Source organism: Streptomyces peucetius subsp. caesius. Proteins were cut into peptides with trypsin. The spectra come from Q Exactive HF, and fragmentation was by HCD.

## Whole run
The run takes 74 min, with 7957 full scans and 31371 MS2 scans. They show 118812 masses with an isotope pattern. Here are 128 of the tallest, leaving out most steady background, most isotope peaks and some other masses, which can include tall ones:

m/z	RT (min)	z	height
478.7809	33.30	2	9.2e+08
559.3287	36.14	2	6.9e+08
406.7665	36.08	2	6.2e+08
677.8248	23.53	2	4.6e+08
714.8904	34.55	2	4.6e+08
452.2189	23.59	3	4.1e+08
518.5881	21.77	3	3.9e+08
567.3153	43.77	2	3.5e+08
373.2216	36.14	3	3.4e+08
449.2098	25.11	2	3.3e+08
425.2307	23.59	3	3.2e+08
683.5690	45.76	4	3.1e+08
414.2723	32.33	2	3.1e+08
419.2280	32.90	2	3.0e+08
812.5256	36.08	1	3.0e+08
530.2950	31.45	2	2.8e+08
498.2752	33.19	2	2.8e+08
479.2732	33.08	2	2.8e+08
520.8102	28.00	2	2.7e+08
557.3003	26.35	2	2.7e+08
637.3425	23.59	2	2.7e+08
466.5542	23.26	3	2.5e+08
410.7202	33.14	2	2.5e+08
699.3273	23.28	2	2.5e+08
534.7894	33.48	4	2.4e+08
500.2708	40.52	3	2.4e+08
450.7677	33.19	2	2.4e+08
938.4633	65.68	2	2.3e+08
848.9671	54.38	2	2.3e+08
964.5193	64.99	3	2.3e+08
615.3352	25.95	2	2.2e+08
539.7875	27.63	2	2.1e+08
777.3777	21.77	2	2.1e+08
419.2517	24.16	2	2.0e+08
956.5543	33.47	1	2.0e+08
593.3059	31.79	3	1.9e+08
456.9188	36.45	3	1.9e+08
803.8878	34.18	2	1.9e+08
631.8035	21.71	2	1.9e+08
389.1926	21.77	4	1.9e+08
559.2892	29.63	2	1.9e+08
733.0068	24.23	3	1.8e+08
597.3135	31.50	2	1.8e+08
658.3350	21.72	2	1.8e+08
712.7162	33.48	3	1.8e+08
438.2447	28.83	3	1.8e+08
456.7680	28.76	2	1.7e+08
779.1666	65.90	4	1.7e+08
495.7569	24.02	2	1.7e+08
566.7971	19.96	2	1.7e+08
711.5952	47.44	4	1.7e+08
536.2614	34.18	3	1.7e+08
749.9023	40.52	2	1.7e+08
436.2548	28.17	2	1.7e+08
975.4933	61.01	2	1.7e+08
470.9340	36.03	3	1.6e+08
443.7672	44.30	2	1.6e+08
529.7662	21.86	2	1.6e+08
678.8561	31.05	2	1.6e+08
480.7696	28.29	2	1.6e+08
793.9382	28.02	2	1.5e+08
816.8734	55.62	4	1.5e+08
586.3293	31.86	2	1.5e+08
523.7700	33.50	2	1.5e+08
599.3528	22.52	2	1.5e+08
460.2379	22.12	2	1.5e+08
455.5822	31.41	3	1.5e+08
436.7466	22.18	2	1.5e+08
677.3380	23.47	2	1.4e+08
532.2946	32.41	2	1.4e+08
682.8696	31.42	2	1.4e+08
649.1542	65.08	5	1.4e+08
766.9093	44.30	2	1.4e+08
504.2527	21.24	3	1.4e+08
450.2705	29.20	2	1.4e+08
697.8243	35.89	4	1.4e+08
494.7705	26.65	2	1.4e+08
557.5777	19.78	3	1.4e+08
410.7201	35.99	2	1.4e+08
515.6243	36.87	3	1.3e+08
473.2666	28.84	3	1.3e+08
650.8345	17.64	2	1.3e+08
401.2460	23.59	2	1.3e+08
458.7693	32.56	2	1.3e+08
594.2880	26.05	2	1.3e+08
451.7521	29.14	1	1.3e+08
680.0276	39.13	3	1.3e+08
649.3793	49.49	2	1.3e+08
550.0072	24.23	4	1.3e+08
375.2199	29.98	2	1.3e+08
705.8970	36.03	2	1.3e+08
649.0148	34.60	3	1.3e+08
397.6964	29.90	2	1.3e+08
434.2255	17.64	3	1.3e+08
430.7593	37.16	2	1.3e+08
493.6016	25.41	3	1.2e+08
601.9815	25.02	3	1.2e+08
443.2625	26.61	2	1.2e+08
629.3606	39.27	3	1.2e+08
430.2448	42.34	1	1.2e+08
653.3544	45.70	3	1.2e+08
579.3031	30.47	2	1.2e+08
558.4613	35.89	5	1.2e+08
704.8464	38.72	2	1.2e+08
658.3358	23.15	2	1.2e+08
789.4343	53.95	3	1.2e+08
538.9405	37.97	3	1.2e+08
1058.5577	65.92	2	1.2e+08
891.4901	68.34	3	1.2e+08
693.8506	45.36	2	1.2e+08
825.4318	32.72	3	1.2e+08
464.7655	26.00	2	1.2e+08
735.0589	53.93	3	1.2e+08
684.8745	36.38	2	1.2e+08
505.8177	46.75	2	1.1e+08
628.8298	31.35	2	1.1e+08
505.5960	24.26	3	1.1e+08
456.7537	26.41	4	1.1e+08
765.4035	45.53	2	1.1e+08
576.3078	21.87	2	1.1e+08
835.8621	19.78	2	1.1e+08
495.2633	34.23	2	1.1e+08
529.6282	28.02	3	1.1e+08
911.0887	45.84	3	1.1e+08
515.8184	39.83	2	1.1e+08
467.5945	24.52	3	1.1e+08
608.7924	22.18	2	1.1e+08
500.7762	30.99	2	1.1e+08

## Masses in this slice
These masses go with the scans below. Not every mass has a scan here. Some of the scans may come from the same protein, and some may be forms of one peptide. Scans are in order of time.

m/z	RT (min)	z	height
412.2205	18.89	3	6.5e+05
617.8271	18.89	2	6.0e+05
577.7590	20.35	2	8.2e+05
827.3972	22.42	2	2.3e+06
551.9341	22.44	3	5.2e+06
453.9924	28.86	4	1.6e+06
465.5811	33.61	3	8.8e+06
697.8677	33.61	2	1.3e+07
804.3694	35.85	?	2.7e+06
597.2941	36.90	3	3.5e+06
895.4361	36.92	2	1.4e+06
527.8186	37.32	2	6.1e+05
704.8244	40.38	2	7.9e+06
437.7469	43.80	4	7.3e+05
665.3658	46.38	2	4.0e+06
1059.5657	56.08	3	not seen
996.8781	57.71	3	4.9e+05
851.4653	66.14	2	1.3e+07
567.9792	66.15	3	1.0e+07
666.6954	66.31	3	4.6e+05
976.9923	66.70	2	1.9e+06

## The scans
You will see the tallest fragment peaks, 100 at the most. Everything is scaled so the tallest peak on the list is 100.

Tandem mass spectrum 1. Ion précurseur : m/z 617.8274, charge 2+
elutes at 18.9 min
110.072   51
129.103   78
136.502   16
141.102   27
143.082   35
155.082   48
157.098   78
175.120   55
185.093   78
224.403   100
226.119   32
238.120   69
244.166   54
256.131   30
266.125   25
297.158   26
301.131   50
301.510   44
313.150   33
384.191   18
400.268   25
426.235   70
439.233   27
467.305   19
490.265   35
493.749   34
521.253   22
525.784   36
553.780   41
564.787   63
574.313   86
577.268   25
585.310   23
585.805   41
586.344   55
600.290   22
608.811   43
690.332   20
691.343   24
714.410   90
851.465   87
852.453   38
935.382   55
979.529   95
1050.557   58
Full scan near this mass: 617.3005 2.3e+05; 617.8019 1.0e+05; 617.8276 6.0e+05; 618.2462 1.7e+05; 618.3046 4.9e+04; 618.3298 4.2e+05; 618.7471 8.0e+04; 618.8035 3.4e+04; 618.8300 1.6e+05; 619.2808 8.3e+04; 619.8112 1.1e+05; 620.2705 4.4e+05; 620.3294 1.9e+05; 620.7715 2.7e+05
Proposed sequence: SPAGAHQWRPK - 99%
Marked peaks: 110.07 (H immonium), 129.10 (y1-H2O), 157.10 (a2), 185.09 (b2), 226.12 (internal PAG), 238.12 (b3-H2O), 244.17 (y2), 256.13 (b3), 266.13 (internal HQ), 297.16 (internal PAGA), 313.15 (b4), 384.19 (b5), 400.27 (y3), 426.24 (y6(2+)), 490.27 (y8(2+)), 521.25 (b6), 525.78 (y9(2+)), 574.31 (y10(2+)), 586.34 (y4), 608.81 (precursor-H2O(2+)), 714.41 (y5), 851.47 (y6), 979.53 (y8), 1050.56 (y9)

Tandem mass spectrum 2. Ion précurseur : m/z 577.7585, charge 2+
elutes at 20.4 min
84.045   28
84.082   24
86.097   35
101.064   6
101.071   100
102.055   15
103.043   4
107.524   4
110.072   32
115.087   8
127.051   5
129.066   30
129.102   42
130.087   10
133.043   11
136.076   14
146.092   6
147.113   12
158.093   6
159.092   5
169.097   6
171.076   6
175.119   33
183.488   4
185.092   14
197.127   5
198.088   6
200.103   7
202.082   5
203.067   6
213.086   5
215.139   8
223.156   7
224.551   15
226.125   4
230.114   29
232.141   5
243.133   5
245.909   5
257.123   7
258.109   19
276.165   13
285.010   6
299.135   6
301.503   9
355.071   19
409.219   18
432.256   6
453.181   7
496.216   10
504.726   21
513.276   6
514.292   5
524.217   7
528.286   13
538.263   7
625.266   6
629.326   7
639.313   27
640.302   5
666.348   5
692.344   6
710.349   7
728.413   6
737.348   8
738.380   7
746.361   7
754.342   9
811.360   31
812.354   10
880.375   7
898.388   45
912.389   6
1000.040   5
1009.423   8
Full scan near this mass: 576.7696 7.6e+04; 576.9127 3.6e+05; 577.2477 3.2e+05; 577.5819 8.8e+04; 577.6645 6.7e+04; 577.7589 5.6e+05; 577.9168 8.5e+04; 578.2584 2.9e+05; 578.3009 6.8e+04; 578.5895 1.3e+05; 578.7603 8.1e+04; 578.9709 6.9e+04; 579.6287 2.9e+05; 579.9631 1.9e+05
Proposed sequence: GAQSGDTESFR - 99%
Marked peaks: 84.05 (E-H2O immonium), 101.07 (a2), 102.06 (E immonium), 129.07 (b2), 158.09 (y1-NH3), 175.12 (y1), 257.12 (b3), 409.22 (y3), 504.73 (y9-H2O(2+)), 538.26 (y4), 639.31 (y5), 754.34 (y6), 811.36 (y7), 880.38 (y8-H2O), 898.39 (y8), 1009.42 (y9-NH3)

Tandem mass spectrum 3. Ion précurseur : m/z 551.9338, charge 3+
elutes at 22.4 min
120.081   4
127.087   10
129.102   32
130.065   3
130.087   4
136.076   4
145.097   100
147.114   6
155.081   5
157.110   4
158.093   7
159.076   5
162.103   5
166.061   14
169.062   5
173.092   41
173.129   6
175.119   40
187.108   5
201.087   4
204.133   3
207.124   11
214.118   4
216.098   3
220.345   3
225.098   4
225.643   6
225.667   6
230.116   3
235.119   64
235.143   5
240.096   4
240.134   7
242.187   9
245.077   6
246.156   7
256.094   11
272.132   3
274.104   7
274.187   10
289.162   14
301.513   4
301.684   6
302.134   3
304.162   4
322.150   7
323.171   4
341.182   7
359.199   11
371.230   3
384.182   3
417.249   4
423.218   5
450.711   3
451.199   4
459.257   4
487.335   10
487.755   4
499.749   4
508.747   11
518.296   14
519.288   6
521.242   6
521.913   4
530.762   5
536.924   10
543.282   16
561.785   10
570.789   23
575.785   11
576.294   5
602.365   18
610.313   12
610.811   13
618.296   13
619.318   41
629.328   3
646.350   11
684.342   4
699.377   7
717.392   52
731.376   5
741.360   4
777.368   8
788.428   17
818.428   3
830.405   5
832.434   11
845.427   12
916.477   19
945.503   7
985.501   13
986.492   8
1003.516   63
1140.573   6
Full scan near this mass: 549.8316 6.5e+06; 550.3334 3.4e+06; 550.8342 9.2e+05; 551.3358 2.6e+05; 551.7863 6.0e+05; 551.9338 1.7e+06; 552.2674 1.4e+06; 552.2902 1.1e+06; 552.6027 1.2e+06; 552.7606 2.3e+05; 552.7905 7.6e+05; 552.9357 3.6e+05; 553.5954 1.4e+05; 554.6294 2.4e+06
Proposed sequence: TAEDPHSQAAQTLER - 99%
Marked peaks: 145.10 (a2), 155.08 (b2-H2O), 157.11 (y1-H2O), 158.09 (y1-NH3), 173.09 (b2), 175.12 (y1), 201.09 (internal AE), 207.12 (internal PH-CO), 216.10 (internal SQ), 225.10 (internal HS), 230.12 (internal QT), 235.12 (internal PH), 245.08 (internal ED), 302.13 (b3), 304.16 (y2), 322.15 (internal PHS), 359.20 (y6(2+)), 417.25 (y3), 518.30 (y4), 561.79 (y10-H2O(2+)), 570.79 (y10(2+)), 610.31 (y11-H2O(2+)), 610.81 (y11-NH3(2+)), 619.32 (y11(2+)), 629.33 (y5-NH3), 646.35 (y5), 699.38 (y6-H2O), 717.39 (y6), 741.36 (y13(2+)), 788.43 (y7), 916.48 (y8), 985.50 (y9-H2O), 986.49 (y9-NH3), 1003.52 (y9), 1140.57 (y10)

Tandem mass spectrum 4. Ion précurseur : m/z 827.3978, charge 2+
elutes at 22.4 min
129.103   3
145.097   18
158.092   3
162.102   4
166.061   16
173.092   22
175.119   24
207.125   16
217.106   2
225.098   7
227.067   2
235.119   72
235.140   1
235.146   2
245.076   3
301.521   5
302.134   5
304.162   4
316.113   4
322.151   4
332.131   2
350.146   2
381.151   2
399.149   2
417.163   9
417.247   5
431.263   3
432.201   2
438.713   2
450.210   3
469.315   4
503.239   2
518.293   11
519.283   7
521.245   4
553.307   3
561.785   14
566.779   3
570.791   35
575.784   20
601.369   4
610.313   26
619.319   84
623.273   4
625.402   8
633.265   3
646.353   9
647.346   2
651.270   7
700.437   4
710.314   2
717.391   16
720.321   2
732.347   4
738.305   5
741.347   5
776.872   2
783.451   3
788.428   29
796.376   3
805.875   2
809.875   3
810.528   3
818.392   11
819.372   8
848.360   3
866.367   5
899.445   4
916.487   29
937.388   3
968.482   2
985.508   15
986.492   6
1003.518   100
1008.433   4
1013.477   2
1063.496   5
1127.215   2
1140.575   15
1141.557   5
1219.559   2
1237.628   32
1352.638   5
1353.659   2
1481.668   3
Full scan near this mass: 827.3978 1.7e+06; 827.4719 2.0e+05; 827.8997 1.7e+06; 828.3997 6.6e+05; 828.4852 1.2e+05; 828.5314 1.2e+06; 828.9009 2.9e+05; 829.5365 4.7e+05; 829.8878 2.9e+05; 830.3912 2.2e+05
The same neutral mass as scan 3, at another charge and at about the same time. The peaks in common include that scan's y6, y7, y8, y9, y10, y10(2+), y11(2+) and y13(2+).
Proposed sequence: TAEDPHSQAAQTLER - 99%
Marked peaks: 145.10 (a2), 158.09 (y1-NH3), 173.09 (b2), 175.12 (y1), 207.13 (internal PH-CO), 225.10 (internal HS), 227.07 (internal ED-H2O), 235.12 (internal PH), 245.08 (internal ED), 302.13 (b3), 304.16 (y2), 316.11 (internal AED), 322.15 (internal PHS), 350.15 (internal DPH), 399.15 (b4-H2O), 417.16 (b4), 417.25 (y3), 450.21 (internal PHSQ), 518.29 (y4), 521.25 (internal PHSQA), 561.79 (y10-H2O(2+)), 570.79 (y10(2+)), 610.31 (y11-H2O(2+)), 619.32 (y11(2+)), 633.27 (b6-H2O), 646.35 (y5), 651.27 (b6), 710.31 (a7), 717.39 (y6), 732.35 (y13-H2O(2+)), 738.31 (b7), 741.35 (y13(2+)), 776.87 (y14(2+)), 788.43 (y7), 818.39 (precursor-H2O(2+)), 848.36 (b8-H2O), 866.37 (b8), 916.49 (y8), 985.51 (y9-H2O), 986.49 (y9-NH3), 1003.52 (y9), 1008.43 (b10), 1140.58 (y10), 1237.63 (y11)

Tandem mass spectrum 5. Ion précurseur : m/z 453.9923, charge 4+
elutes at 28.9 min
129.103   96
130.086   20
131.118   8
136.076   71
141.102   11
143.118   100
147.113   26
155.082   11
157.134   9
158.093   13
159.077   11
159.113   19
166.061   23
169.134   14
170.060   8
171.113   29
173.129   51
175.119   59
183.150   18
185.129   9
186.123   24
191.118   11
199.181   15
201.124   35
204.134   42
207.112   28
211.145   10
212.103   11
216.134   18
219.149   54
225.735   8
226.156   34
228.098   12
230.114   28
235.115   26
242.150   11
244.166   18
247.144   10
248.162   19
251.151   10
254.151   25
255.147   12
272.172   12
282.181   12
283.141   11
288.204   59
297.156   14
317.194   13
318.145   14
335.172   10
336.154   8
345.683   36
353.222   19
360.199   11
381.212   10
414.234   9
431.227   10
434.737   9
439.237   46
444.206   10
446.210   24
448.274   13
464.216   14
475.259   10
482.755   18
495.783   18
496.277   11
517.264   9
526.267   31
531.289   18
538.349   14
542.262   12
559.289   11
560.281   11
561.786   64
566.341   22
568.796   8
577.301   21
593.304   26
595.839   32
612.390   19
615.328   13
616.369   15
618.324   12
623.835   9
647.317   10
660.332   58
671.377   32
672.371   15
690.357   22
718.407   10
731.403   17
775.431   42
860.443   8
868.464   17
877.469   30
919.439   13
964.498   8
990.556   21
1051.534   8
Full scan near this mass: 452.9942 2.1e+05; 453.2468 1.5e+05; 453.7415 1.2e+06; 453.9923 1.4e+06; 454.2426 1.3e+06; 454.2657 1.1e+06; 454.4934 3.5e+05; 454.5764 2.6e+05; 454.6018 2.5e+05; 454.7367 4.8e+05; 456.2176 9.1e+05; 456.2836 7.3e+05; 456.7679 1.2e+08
Proposed sequence: YATQLLASSPERGPHGK picked at isotope +1 - 99%
Marked peaks: 129.10 (y1-H2O), 130.09 (y1-NH3), 136.08 (Y immonium), 147.11 (y1), 186.12 (y2-H2O), 204.13 (y2), 207.11 (a2), 318.15 (b3-H2O), 336.15 (b3), 414.23 (internal ATQL), 439.24 (y8(2+)), 446.21 (b4-H2O), 464.22 (b4), 482.76 (y9(2+)), 517.26 (y10-H2O(2+)), 526.27 (y10(2+)), 559.29 (b5-H2O), 560.28 (b5-NH3), 561.79 (y11(2+)), 577.30 (b5), 618.32 (y12(2+)), 672.37 (b6-H2O), 860.44 (y8-NH3), 877.47 (y8), 964.50 (y9), 1051.53 (y10)

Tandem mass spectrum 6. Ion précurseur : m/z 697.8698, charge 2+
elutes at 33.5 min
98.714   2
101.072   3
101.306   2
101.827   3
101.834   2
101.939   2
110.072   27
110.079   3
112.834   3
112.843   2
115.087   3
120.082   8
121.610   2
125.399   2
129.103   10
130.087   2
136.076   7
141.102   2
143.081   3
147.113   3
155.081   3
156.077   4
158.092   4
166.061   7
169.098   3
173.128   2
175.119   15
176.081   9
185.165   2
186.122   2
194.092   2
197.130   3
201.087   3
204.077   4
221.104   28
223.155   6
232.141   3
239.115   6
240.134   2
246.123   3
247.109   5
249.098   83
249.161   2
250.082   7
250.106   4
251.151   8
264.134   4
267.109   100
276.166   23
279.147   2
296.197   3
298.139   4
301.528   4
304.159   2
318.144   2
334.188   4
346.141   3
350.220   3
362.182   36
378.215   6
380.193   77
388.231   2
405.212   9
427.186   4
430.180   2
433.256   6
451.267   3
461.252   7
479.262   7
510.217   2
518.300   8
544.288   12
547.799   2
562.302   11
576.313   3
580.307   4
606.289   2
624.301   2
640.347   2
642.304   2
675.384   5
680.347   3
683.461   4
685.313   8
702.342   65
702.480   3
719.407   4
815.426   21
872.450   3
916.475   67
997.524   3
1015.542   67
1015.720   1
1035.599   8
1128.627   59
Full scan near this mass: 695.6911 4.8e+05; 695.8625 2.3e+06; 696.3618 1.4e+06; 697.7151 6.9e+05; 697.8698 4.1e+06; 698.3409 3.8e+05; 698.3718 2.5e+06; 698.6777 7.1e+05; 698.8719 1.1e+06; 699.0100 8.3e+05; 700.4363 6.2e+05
Proposed sequence: EHLVTLPAEETR - 99%
Marked peaks: 110.07 (H immonium), 141.10 (internal PA-CO), 158.09 (y1-NH3), 169.10 (internal PA), 175.12 (y1), 201.09 (internal AE), 223.16 (internal HL-CO), 239.12 (a2), 249.10 (b2-H2O), 251.15 (internal HL), 267.11 (b2), 276.17 (y2), 298.14 (internal PAE), 350.22 (internal HLV), 362.18 (b3-H2O), 380.19 (b3), 405.21 (y3), 427.19 (internal PAEE), 451.27 (a4), 461.25 (b4-H2O), 479.26 (b4), 562.30 (b5-H2O), 580.31 (b5), 675.38 (b6-H2O), 685.31 (y6-NH3), 702.34 (y6), 815.43 (y7), 916.48 (y8), 997.52 (y9-H2O), 1015.54 (y9), 1128.63 (y10)

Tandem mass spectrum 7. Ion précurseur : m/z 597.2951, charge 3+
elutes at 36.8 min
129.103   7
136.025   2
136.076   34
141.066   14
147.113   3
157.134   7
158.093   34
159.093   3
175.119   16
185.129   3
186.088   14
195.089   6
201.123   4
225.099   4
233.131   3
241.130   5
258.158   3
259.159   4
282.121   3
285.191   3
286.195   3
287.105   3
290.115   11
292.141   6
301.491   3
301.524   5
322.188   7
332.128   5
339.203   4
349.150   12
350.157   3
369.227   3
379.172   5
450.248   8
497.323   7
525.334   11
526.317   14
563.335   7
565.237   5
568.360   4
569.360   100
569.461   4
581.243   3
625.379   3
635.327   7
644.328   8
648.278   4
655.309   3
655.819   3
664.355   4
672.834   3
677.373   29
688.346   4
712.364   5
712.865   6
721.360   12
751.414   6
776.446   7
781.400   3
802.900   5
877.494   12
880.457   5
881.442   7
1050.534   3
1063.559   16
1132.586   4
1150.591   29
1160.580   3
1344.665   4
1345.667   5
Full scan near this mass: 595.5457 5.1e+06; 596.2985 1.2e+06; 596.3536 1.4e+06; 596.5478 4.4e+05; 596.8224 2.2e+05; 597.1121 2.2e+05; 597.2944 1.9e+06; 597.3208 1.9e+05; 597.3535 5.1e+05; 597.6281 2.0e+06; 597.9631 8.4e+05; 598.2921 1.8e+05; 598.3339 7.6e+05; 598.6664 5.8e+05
Proposed sequence: NAYPGHSGETVNLQFR - 99%
Marked peaks: 136.08 (Y immonium), 158.09 (a2), 175.12 (y1), 186.09 (b2), 195.09 (internal GH), 201.12 (internal TV), 225.10 (internal HS), 282.12 (internal GHS), 292.14 (internal PGH), 322.19 (y2), 332.13 (b3-NH3), 349.15 (b3), 379.17 (internal PGHS), 450.25 (y3), 563.34 (y4), 565.24 (internal PGHSGE), 635.33 (y11-H2O(2+)), 644.33 (y11(2+)), 672.83 (y12(2+)), 677.37 (y5), 712.36 (y13-H2O(2+)), 712.87 (y13-H2O(2+) isotope), 721.36 (y13(2+)), 776.45 (y6), 802.90 (y14(2+)), 877.49 (y7), 1063.56 (y9), 1132.59 (y10-H2O), 1150.59 (y10), 1344.67 (y12), 1345.67 (y12 isotope)

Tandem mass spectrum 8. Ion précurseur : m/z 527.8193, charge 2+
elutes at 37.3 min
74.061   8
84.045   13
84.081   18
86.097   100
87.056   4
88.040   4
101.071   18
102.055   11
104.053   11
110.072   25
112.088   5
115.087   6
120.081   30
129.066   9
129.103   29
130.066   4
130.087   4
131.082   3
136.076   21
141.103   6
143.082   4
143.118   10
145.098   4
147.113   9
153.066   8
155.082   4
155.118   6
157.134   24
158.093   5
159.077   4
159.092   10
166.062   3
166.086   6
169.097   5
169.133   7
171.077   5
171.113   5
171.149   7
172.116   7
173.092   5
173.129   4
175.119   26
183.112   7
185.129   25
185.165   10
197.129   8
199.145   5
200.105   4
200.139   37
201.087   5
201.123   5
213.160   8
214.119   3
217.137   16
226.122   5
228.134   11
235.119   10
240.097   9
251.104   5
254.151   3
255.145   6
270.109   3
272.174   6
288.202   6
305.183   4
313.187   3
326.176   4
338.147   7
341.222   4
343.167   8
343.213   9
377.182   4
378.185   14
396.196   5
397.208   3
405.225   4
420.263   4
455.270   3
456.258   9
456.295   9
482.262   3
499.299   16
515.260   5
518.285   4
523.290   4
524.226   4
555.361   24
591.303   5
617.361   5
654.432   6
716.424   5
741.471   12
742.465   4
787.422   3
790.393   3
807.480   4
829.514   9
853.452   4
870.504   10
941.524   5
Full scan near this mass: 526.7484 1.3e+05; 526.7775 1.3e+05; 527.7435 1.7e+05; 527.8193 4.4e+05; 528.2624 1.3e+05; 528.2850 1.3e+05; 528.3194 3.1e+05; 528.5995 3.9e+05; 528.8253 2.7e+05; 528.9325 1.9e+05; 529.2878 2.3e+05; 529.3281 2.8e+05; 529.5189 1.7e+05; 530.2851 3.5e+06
Proposed sequence: LAESVVLAPR - 99%
Marked peaks: 84.05 (E-H2O immonium), 86.10 (L/I immonium), 102.06 (E immonium), 112.09 (R-NH3 immonium), 157.13 (a2), 158.09 (y1-NH3), 175.12 (y1), 185.13 (b2), 255.15 (y2-NH3), 272.17 (y2), 326.18 (y3-NH3), 343.21 (y3), 456.30 (y4), 482.26 (b5-H2O), 555.36 (y5), 654.43 (y6), 741.47 (y7), 870.50 (y8), 941.52 (y9)

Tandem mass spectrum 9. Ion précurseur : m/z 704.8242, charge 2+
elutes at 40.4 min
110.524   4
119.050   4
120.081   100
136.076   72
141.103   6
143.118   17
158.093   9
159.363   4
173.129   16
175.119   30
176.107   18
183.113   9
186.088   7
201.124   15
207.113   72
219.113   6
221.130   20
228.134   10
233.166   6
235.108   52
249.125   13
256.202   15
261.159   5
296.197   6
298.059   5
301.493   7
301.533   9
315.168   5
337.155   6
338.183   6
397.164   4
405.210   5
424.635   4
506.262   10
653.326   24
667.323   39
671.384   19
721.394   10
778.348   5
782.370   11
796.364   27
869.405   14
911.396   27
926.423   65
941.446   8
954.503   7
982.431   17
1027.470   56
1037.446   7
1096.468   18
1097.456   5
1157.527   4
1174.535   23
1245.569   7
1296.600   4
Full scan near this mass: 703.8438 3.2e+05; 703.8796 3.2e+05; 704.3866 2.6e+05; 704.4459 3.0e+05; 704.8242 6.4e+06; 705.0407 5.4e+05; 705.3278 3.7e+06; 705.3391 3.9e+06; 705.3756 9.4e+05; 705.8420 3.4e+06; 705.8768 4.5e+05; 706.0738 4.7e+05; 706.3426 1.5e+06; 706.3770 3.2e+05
Proposed sequence: YAFTGSEFTTER - 99%
Marked peaks: 120.08 (F immonium), 136.08 (Y immonium), 158.09 (y1-NH3), 175.12 (y1), 207.11 (a2), 219.11 (internal AF), 221.13 (internal FT-CO), 235.11 (b2), 249.13 (internal FT), 405.21 (y3), 506.26 (y4), 653.33 (y5), 782.37 (y6), 869.41 (y7), 926.42 (y8), 1027.47 (y9), 1174.54 (y10), 1245.57 (y11)

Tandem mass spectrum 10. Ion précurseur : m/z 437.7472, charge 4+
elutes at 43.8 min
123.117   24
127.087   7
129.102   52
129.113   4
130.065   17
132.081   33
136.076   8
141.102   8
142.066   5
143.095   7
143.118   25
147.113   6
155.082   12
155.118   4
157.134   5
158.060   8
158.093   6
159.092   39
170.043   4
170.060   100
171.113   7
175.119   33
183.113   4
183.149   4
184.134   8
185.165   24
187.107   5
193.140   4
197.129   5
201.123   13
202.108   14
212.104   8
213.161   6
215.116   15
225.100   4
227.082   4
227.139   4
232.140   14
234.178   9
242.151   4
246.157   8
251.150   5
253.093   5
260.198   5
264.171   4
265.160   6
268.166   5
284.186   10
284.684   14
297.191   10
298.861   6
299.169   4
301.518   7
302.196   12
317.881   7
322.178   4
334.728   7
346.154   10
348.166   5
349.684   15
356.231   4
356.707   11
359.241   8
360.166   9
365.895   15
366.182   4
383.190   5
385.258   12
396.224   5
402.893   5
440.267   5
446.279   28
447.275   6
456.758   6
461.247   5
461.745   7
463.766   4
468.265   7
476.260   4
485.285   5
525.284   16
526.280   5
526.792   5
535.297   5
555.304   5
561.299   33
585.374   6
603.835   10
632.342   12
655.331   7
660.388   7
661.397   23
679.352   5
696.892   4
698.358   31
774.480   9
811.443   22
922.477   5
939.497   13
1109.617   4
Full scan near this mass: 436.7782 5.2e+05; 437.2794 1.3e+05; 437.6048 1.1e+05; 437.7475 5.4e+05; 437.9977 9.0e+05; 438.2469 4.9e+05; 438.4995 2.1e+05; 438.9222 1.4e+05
Proposed sequence: WGIKGPGLQLHDSLAR - 99%
Marked peaks: 129.11 (R immonium), 158.09 (y1-NH3), 159.09 (W immonium), 175.12 (y1), 212.10 (internal GPG), 246.16 (y2), 268.17 (internal PGL), 349.68 (y6(2+)), 356.23 (internal GIKG), 359.24 (y3), 396.22 (b8-H2O(2+)), 402.89 (y11(3+)), 446.28 (y4), 461.25 (y8-H2O(2+)), 461.75 (y8-NH3(2+)), 468.27 (b4-NH3), 485.29 (b4), 525.28 (b15(3+)), 526.79 (y9(2+)), 555.30 (y10(2+)), 561.30 (y5), 603.84 (y11(2+)), 632.34 (y12(2+)), 679.35 (b7-NH3), 698.36 (y6), 811.44 (y7), 922.48 (y8-NH3), 939.50 (y8), 1109.62 (y10)

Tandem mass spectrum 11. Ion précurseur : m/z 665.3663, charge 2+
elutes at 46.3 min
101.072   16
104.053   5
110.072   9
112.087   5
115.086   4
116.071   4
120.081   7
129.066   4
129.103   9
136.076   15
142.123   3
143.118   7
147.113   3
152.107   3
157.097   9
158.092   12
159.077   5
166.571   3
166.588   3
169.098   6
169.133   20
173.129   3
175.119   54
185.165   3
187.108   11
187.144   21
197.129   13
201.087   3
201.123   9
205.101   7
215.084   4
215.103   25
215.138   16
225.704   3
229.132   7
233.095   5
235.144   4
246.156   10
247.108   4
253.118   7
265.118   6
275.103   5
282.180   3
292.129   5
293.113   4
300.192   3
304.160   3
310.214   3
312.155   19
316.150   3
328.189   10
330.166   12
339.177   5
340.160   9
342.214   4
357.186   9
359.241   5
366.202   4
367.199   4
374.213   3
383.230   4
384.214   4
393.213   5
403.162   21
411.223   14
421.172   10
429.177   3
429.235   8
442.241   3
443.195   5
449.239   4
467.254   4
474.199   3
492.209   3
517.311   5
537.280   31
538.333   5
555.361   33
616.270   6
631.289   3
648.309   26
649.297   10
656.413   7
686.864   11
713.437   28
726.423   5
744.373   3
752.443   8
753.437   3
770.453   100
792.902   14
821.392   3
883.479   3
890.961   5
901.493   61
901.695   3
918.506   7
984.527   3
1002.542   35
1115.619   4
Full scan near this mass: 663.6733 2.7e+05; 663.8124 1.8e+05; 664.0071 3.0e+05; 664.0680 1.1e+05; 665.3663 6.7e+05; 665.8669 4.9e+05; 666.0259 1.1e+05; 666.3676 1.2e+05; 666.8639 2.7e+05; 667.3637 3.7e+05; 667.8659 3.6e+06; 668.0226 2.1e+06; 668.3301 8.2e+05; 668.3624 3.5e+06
Proposed sequence: VDLTMGGTPVLAR - 99%
Marked peaks: 104.05 (M immonium), 112.09 (R-NH3 immonium), 158.09 (y1-NH3), 159.08 (internal GT), 169.13 (internal PV-CO), 175.12 (y1), 187.11 (a2), 187.14 (internal LT-CO), 197.13 (internal PV), 205.10 (internal TM-CO), 215.08 (internal TM-H2O), 215.10 (b2), 215.14 (internal LT), 229.13 (y2-NH3), 233.10 (internal TM), 246.16 (y2), 300.19 (a3), 310.21 (internal PVL), 312.16 (internal DLT-H2O), 328.19 (b3), 330.17 (internal DLT), 342.21 (y3-NH3), 359.24 (y3), 411.22 (b4-H2O), 429.24 (b4), 442.24 (y9-H2O(2+)), 538.33 (y5-NH3), 555.36 (y5), 656.41 (y6), 713.44 (y7), 752.44 (y8-H2O), 770.45 (y8), 883.48 (y9-H2O), 901.49 (y9), 984.53 (y10-H2O), 1002.54 (y10), 1115.62 (y11)

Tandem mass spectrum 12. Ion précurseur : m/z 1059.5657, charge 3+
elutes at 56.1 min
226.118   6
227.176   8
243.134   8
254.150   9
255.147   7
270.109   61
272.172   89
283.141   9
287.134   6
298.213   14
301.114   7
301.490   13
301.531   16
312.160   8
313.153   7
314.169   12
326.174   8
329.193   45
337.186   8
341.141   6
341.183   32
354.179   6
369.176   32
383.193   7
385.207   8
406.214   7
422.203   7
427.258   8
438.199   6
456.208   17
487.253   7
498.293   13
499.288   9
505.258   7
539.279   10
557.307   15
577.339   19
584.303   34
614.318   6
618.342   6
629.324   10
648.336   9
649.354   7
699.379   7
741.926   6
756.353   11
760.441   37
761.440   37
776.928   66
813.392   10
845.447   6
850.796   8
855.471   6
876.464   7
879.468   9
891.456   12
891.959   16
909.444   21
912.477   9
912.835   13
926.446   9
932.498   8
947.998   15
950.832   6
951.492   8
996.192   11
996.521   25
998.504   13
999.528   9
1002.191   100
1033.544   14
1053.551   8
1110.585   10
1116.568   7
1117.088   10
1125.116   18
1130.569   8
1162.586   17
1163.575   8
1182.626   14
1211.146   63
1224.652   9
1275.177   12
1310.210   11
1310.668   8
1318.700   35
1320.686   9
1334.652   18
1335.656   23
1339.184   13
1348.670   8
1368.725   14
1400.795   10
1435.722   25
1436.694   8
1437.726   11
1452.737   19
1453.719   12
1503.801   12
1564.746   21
Proposed sequence: GLPGDVSKGDQILINDGNVELRVVEVEGPR picked at isotope +2 - 90%
Marked peaks: 255.15 (y2-NH3), 270.11 (internal PGD), 272.17 (y2), 301.11 (internal GDQ), 329.19 (y3), 369.18 (internal PGDV), 383.19 (internal LPGD), 406.21 (b9(2+)), 422.20 (b5-H2O), 456.21 (internal PGDVS), 539.28 (b6), 557.31 (y5), 577.34 (y10(2+)), 584.30 (b12(2+)), 776.93 (y14(2+)), 891.46 (y16(2+)), 891.96 (y16(2+) isotope), 909.44 (b10-NH3), 926.45 (b10), 948.00 (y17(2+)), 1002.19 (y28(3+)), 1125.12 (y20(2+)), 1182.63 (y21(2+)), 1211.15 (y22(2+)), 1275.18 (y23(2+)), 1310.21 (y24-NH3(2+)), 1318.70 (y24(2+))

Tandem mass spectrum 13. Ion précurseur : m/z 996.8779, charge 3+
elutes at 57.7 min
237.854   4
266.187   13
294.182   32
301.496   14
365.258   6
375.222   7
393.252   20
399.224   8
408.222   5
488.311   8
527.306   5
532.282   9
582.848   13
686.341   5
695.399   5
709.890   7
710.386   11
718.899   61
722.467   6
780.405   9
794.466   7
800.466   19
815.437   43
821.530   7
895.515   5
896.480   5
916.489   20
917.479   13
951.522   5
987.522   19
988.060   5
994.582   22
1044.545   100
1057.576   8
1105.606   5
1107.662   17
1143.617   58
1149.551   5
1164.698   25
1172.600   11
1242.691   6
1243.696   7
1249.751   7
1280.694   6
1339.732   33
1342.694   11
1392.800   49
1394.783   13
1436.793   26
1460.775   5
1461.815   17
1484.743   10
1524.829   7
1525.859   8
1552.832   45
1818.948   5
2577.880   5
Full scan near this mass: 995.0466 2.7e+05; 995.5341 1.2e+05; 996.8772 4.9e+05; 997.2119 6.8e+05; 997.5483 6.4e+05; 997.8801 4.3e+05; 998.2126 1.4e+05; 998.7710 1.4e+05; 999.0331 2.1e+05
Proposed sequence: IWARPAVTVLGIDC[Carbamidomethyl]PPVVGATPSVQASAR - 99%
Marked peaks: 294.18 (internal PPV), 393.25 (internal PPVV), 399.22 (internal LGID), 408.22 (y8(2+)), 527.31 (b4), 532.28 (y5), 582.85 (b11(2+)), 695.40 (b6), 709.89 (y15-H2O(2+)), 710.39 (y15-NH3(2+)), 718.90 (y15(2+)), 794.47 (b7), 815.44 (y8), 895.52 (b8), 916.49 (y9), 987.52 (y10), 994.58 (b9), 1044.55 (y11), 1107.66 (b10), 1143.62 (y12), 1164.70 (b11), 1242.69 (y13), 1243.70 (y13 isotope), 1339.73 (y14), 1392.80 (b13), 1436.79 (y15), 1524.83 (a14), 1552.83 (b14)

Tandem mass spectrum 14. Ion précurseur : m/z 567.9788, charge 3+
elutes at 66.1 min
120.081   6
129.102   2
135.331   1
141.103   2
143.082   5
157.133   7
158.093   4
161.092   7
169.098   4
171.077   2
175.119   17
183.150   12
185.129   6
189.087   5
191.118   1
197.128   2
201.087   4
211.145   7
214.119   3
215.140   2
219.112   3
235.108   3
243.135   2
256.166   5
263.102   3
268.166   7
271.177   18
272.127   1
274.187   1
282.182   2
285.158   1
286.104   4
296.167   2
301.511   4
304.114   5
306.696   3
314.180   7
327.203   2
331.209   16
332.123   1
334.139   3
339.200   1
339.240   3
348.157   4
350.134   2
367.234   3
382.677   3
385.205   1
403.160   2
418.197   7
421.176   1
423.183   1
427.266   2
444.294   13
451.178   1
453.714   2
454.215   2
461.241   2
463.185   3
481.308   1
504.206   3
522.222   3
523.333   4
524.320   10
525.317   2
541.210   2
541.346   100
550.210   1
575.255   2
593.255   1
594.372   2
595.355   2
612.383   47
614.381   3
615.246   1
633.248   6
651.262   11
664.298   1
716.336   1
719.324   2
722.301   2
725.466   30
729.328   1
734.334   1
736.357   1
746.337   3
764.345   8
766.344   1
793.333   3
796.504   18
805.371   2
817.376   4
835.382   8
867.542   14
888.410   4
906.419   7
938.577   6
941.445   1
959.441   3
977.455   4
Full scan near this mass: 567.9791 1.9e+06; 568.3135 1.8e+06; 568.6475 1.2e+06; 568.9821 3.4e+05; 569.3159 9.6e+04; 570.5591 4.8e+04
Proposed sequence: TSDFAEIAAALAPIGVR - 99%
Marked peaks: 120.08 (F immonium), 141.10 (internal AP-CO), 143.08 (internal AA), 157.13 (internal IA-CO), 158.09 (y1-NH3), 161.09 (a2), 169.10 (internal AP), 171.08 (b2-H2O), 175.12 (y1), 183.15 (internal PI-CO), 185.13 (internal IA), 189.09 (b2), 191.12 (internal FA-CO), 201.09 (internal AE), 211.15 (internal PI), 214.12 (internal AAA), 215.14 (internal EI-CO), 219.11 (internal FA), 235.11 (internal DF-CO), 243.14 (internal EI), 256.17 (internal IAA), 263.10 (internal DF), 268.17 (internal PIG), 271.18 (y5(2+)), 274.19 (y2), 282.18 (internal LAP), 286.10 (b3-H2O), 304.11 (b3), 306.70 (y6(2+)), 314.18 (y3-NH3), 327.20 (internal IAAA), 331.21 (y3), 332.12 (internal SDF-H2O), 334.14 (internal DFA), 339.20 (internal APIG), 348.16 (internal FAE), 350.13 (internal SDF), 367.23 (internal PIGV), 385.21 (internal AEIA), 427.27 (y4-NH3), 444.29 (y4), 451.18 (b4), 461.24 (internal FAEI), 463.19 (internal DFAE), 504.21 (b5-H2O), 522.22 (b5), 524.32 (y5-NH3), 541.35 (y5), 595.36 (y6-NH3), 612.38 (y6), 633.25 (b6-H2O), 651.26 (b6), 725.47 (y7), 736.36 (a7), 746.34 (b7-H2O), 764.35 (b7), 796.50 (y8), 817.38 (b8-H2O), 835.38 (b8), 867.54 (y9), 888.41 (b9-H2O), 906.42 (b9), 938.58 (y10), 959.44 (b10-H2O), 977.46 (b10)

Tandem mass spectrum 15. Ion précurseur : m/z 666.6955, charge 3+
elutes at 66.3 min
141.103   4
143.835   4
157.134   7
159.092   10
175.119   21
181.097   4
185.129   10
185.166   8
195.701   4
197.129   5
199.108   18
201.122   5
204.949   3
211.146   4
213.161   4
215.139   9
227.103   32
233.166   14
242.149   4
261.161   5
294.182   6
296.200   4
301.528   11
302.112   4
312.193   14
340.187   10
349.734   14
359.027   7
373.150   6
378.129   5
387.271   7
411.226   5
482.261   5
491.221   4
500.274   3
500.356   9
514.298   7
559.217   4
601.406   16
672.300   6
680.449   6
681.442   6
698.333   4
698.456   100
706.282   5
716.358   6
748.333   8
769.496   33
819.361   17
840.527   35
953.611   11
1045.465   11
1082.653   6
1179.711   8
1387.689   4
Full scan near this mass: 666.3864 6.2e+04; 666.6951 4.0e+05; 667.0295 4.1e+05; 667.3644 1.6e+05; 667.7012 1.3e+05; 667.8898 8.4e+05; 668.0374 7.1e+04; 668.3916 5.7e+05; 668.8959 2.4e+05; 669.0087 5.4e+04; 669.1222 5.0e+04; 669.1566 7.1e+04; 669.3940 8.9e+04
Proposed sequence: LFDDWAAPEIAAPTLLVR - 99%
Marked peaks: 157.13 (internal IA-CO), 159.09 (W immonium), 175.12 (y1), 181.10 (internal PT-H2O), 185.13 (internal IA), 185.17 (internal LV-CO), 197.13 (internal TL-H2O), 199.11 (internal PT), 213.16 (internal LV), 215.14 (internal TL), 227.10 (internal PE), 233.17 (a2), 261.16 (b2), 294.18 (internal PTL-H2O), 302.11 (internal DW), 312.19 (internal PTL), 340.19 (internal PEI), 349.73 (y6(2+)), 373.15 (internal DWA), 378.13 (internal FDD), 387.27 (y3), 411.23 (internal APEI), 482.26 (internal PEIAA), 491.22 (b4), 500.36 (y4), 601.41 (y5), 680.45 (y6-H2O), 681.44 (y6-NH3), 698.46 (y6), 748.33 (b6), 769.50 (y7), 819.36 (b7), 840.53 (y8), 953.61 (y9), 1045.47 (b9), 1082.65 (y10), 1179.71 (y11)

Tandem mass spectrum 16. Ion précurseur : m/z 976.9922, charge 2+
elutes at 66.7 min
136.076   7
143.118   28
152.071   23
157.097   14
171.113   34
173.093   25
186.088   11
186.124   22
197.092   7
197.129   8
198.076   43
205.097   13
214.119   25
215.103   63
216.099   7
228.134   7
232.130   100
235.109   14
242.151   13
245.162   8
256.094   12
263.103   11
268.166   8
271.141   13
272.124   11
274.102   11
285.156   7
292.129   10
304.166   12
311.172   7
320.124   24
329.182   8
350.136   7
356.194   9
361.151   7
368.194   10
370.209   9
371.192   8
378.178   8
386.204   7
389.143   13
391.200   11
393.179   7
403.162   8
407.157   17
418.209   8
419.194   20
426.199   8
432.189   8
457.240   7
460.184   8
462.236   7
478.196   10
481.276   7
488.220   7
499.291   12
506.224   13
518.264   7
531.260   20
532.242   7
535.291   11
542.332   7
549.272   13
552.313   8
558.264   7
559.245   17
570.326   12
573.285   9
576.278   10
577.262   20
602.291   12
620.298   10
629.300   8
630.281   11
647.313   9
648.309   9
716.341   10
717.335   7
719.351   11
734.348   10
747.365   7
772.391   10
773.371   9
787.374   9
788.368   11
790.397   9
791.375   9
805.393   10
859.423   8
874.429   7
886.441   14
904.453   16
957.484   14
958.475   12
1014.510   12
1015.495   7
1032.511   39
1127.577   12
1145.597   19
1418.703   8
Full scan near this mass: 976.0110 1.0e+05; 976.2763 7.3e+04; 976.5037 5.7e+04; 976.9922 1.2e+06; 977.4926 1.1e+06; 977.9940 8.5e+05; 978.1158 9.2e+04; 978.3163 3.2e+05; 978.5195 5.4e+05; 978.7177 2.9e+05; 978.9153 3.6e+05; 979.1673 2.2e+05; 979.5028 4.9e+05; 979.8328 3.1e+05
Proposed sequence: AVGQGYASGLAGIASDFGVNV - 99%
Marked peaks: 136.08 (Y immonium), 143.12 (a2), 171.11 (b2), 214.12 (y2-H2O), 215.10 (y2-NH3), 216.10 (internal ASG), 228.13 (b3), 232.13 (y2), 242.15 (internal GLA), 256.09 (internal ASD-H2O), 271.14 (internal GVN), 274.10 (internal ASD), 285.16 (internal VGQ), 292.13 (internal GYA), 304.17 (internal FGV), 320.12 (internal DFG), 329.18 (internal ASGL), 350.14 (internal SDF), 356.19 (b4), 370.21 (y4-H2O), 371.19 (y4-NH3), 407.16 (internal SDFG), 418.21 (internal FGVN), 419.19 (internal DFGV), 518.26 (y5-NH3), 535.29 (y5), 558.26 (b6-H2O), 576.28 (b6), 629.30 (b7-H2O), 647.31 (b7), 716.34 (b8-H2O), 734.35 (b8), 791.38 (b9), 886.44 (b10-H2O), 904.45 (b10), 957.48 (b11-H2O), 1014.51 (b12-H2O), 1015.50 (b12-NH3), 1032.51 (b12), 1127.58 (b13-H2O), 1145.60 (b13), 1418.70 (b16)

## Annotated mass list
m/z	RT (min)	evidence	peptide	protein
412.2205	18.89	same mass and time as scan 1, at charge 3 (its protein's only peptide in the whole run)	SPAGAHQWRPK	katG (rests on one peptide)
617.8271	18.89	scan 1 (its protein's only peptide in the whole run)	SPAGAHQWRPK	katG (rests on one peptide)
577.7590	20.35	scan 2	GAQSGDTESFR	TerD family protein (A0ABY6IBB1)
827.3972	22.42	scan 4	TAEDPHSQAAQTLER	-
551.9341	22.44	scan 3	TAEDPHSQAAQTLER	-
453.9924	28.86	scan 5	YATQLLASSPERGPHGK picked at isotope +1	-
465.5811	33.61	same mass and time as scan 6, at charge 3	EHLVTLPAEETR	-
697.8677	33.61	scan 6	EHLVTLPAEETR	-
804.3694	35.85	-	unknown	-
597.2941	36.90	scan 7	NAYPGHSGETVNLQFR	TerD family protein (A0ABY6IBB1)
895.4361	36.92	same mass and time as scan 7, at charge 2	NAYPGHSGETVNLQFR	TerD family protein (A0ABY6IBB1)
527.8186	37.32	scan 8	LAESVVLAPR	-
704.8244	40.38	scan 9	YAFTGSEFTTER	TerD family protein (A0ABY6IBB1)
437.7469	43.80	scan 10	WGIKGPGLQLHDSLAR	-
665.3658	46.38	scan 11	VDLTMGGTPVLAR	TerD family protein (A0ABY6IBB1)
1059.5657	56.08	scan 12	GLPGDVSKGDQILINDGNVELRVVEVEGPR picked at isotope +2	-
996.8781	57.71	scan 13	IWARPAVTVLGIDC[Carbamidomethyl]PPVVGATPSVQASAR	Dipeptidase (A0ABY6I1J4)
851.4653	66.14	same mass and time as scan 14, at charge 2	TSDFAEIAAALAPIGVR	-
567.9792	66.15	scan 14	TSDFAEIAAALAPIGVR	-
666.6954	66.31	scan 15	LFDDWAAPEIAAPTLLVR	-
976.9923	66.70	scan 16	AVGQGYASGLAGIASDFGVNV	TerD family protein (A0ABY6I3U0)

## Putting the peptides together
- Scans 2, 7, 9 and 11: 4 peptides of TerD family protein (OGH68_24290, A0ABY6IBB1). These scans cover residues 71-81, 126-137, 371-383 and 532-547 of its 561 residues.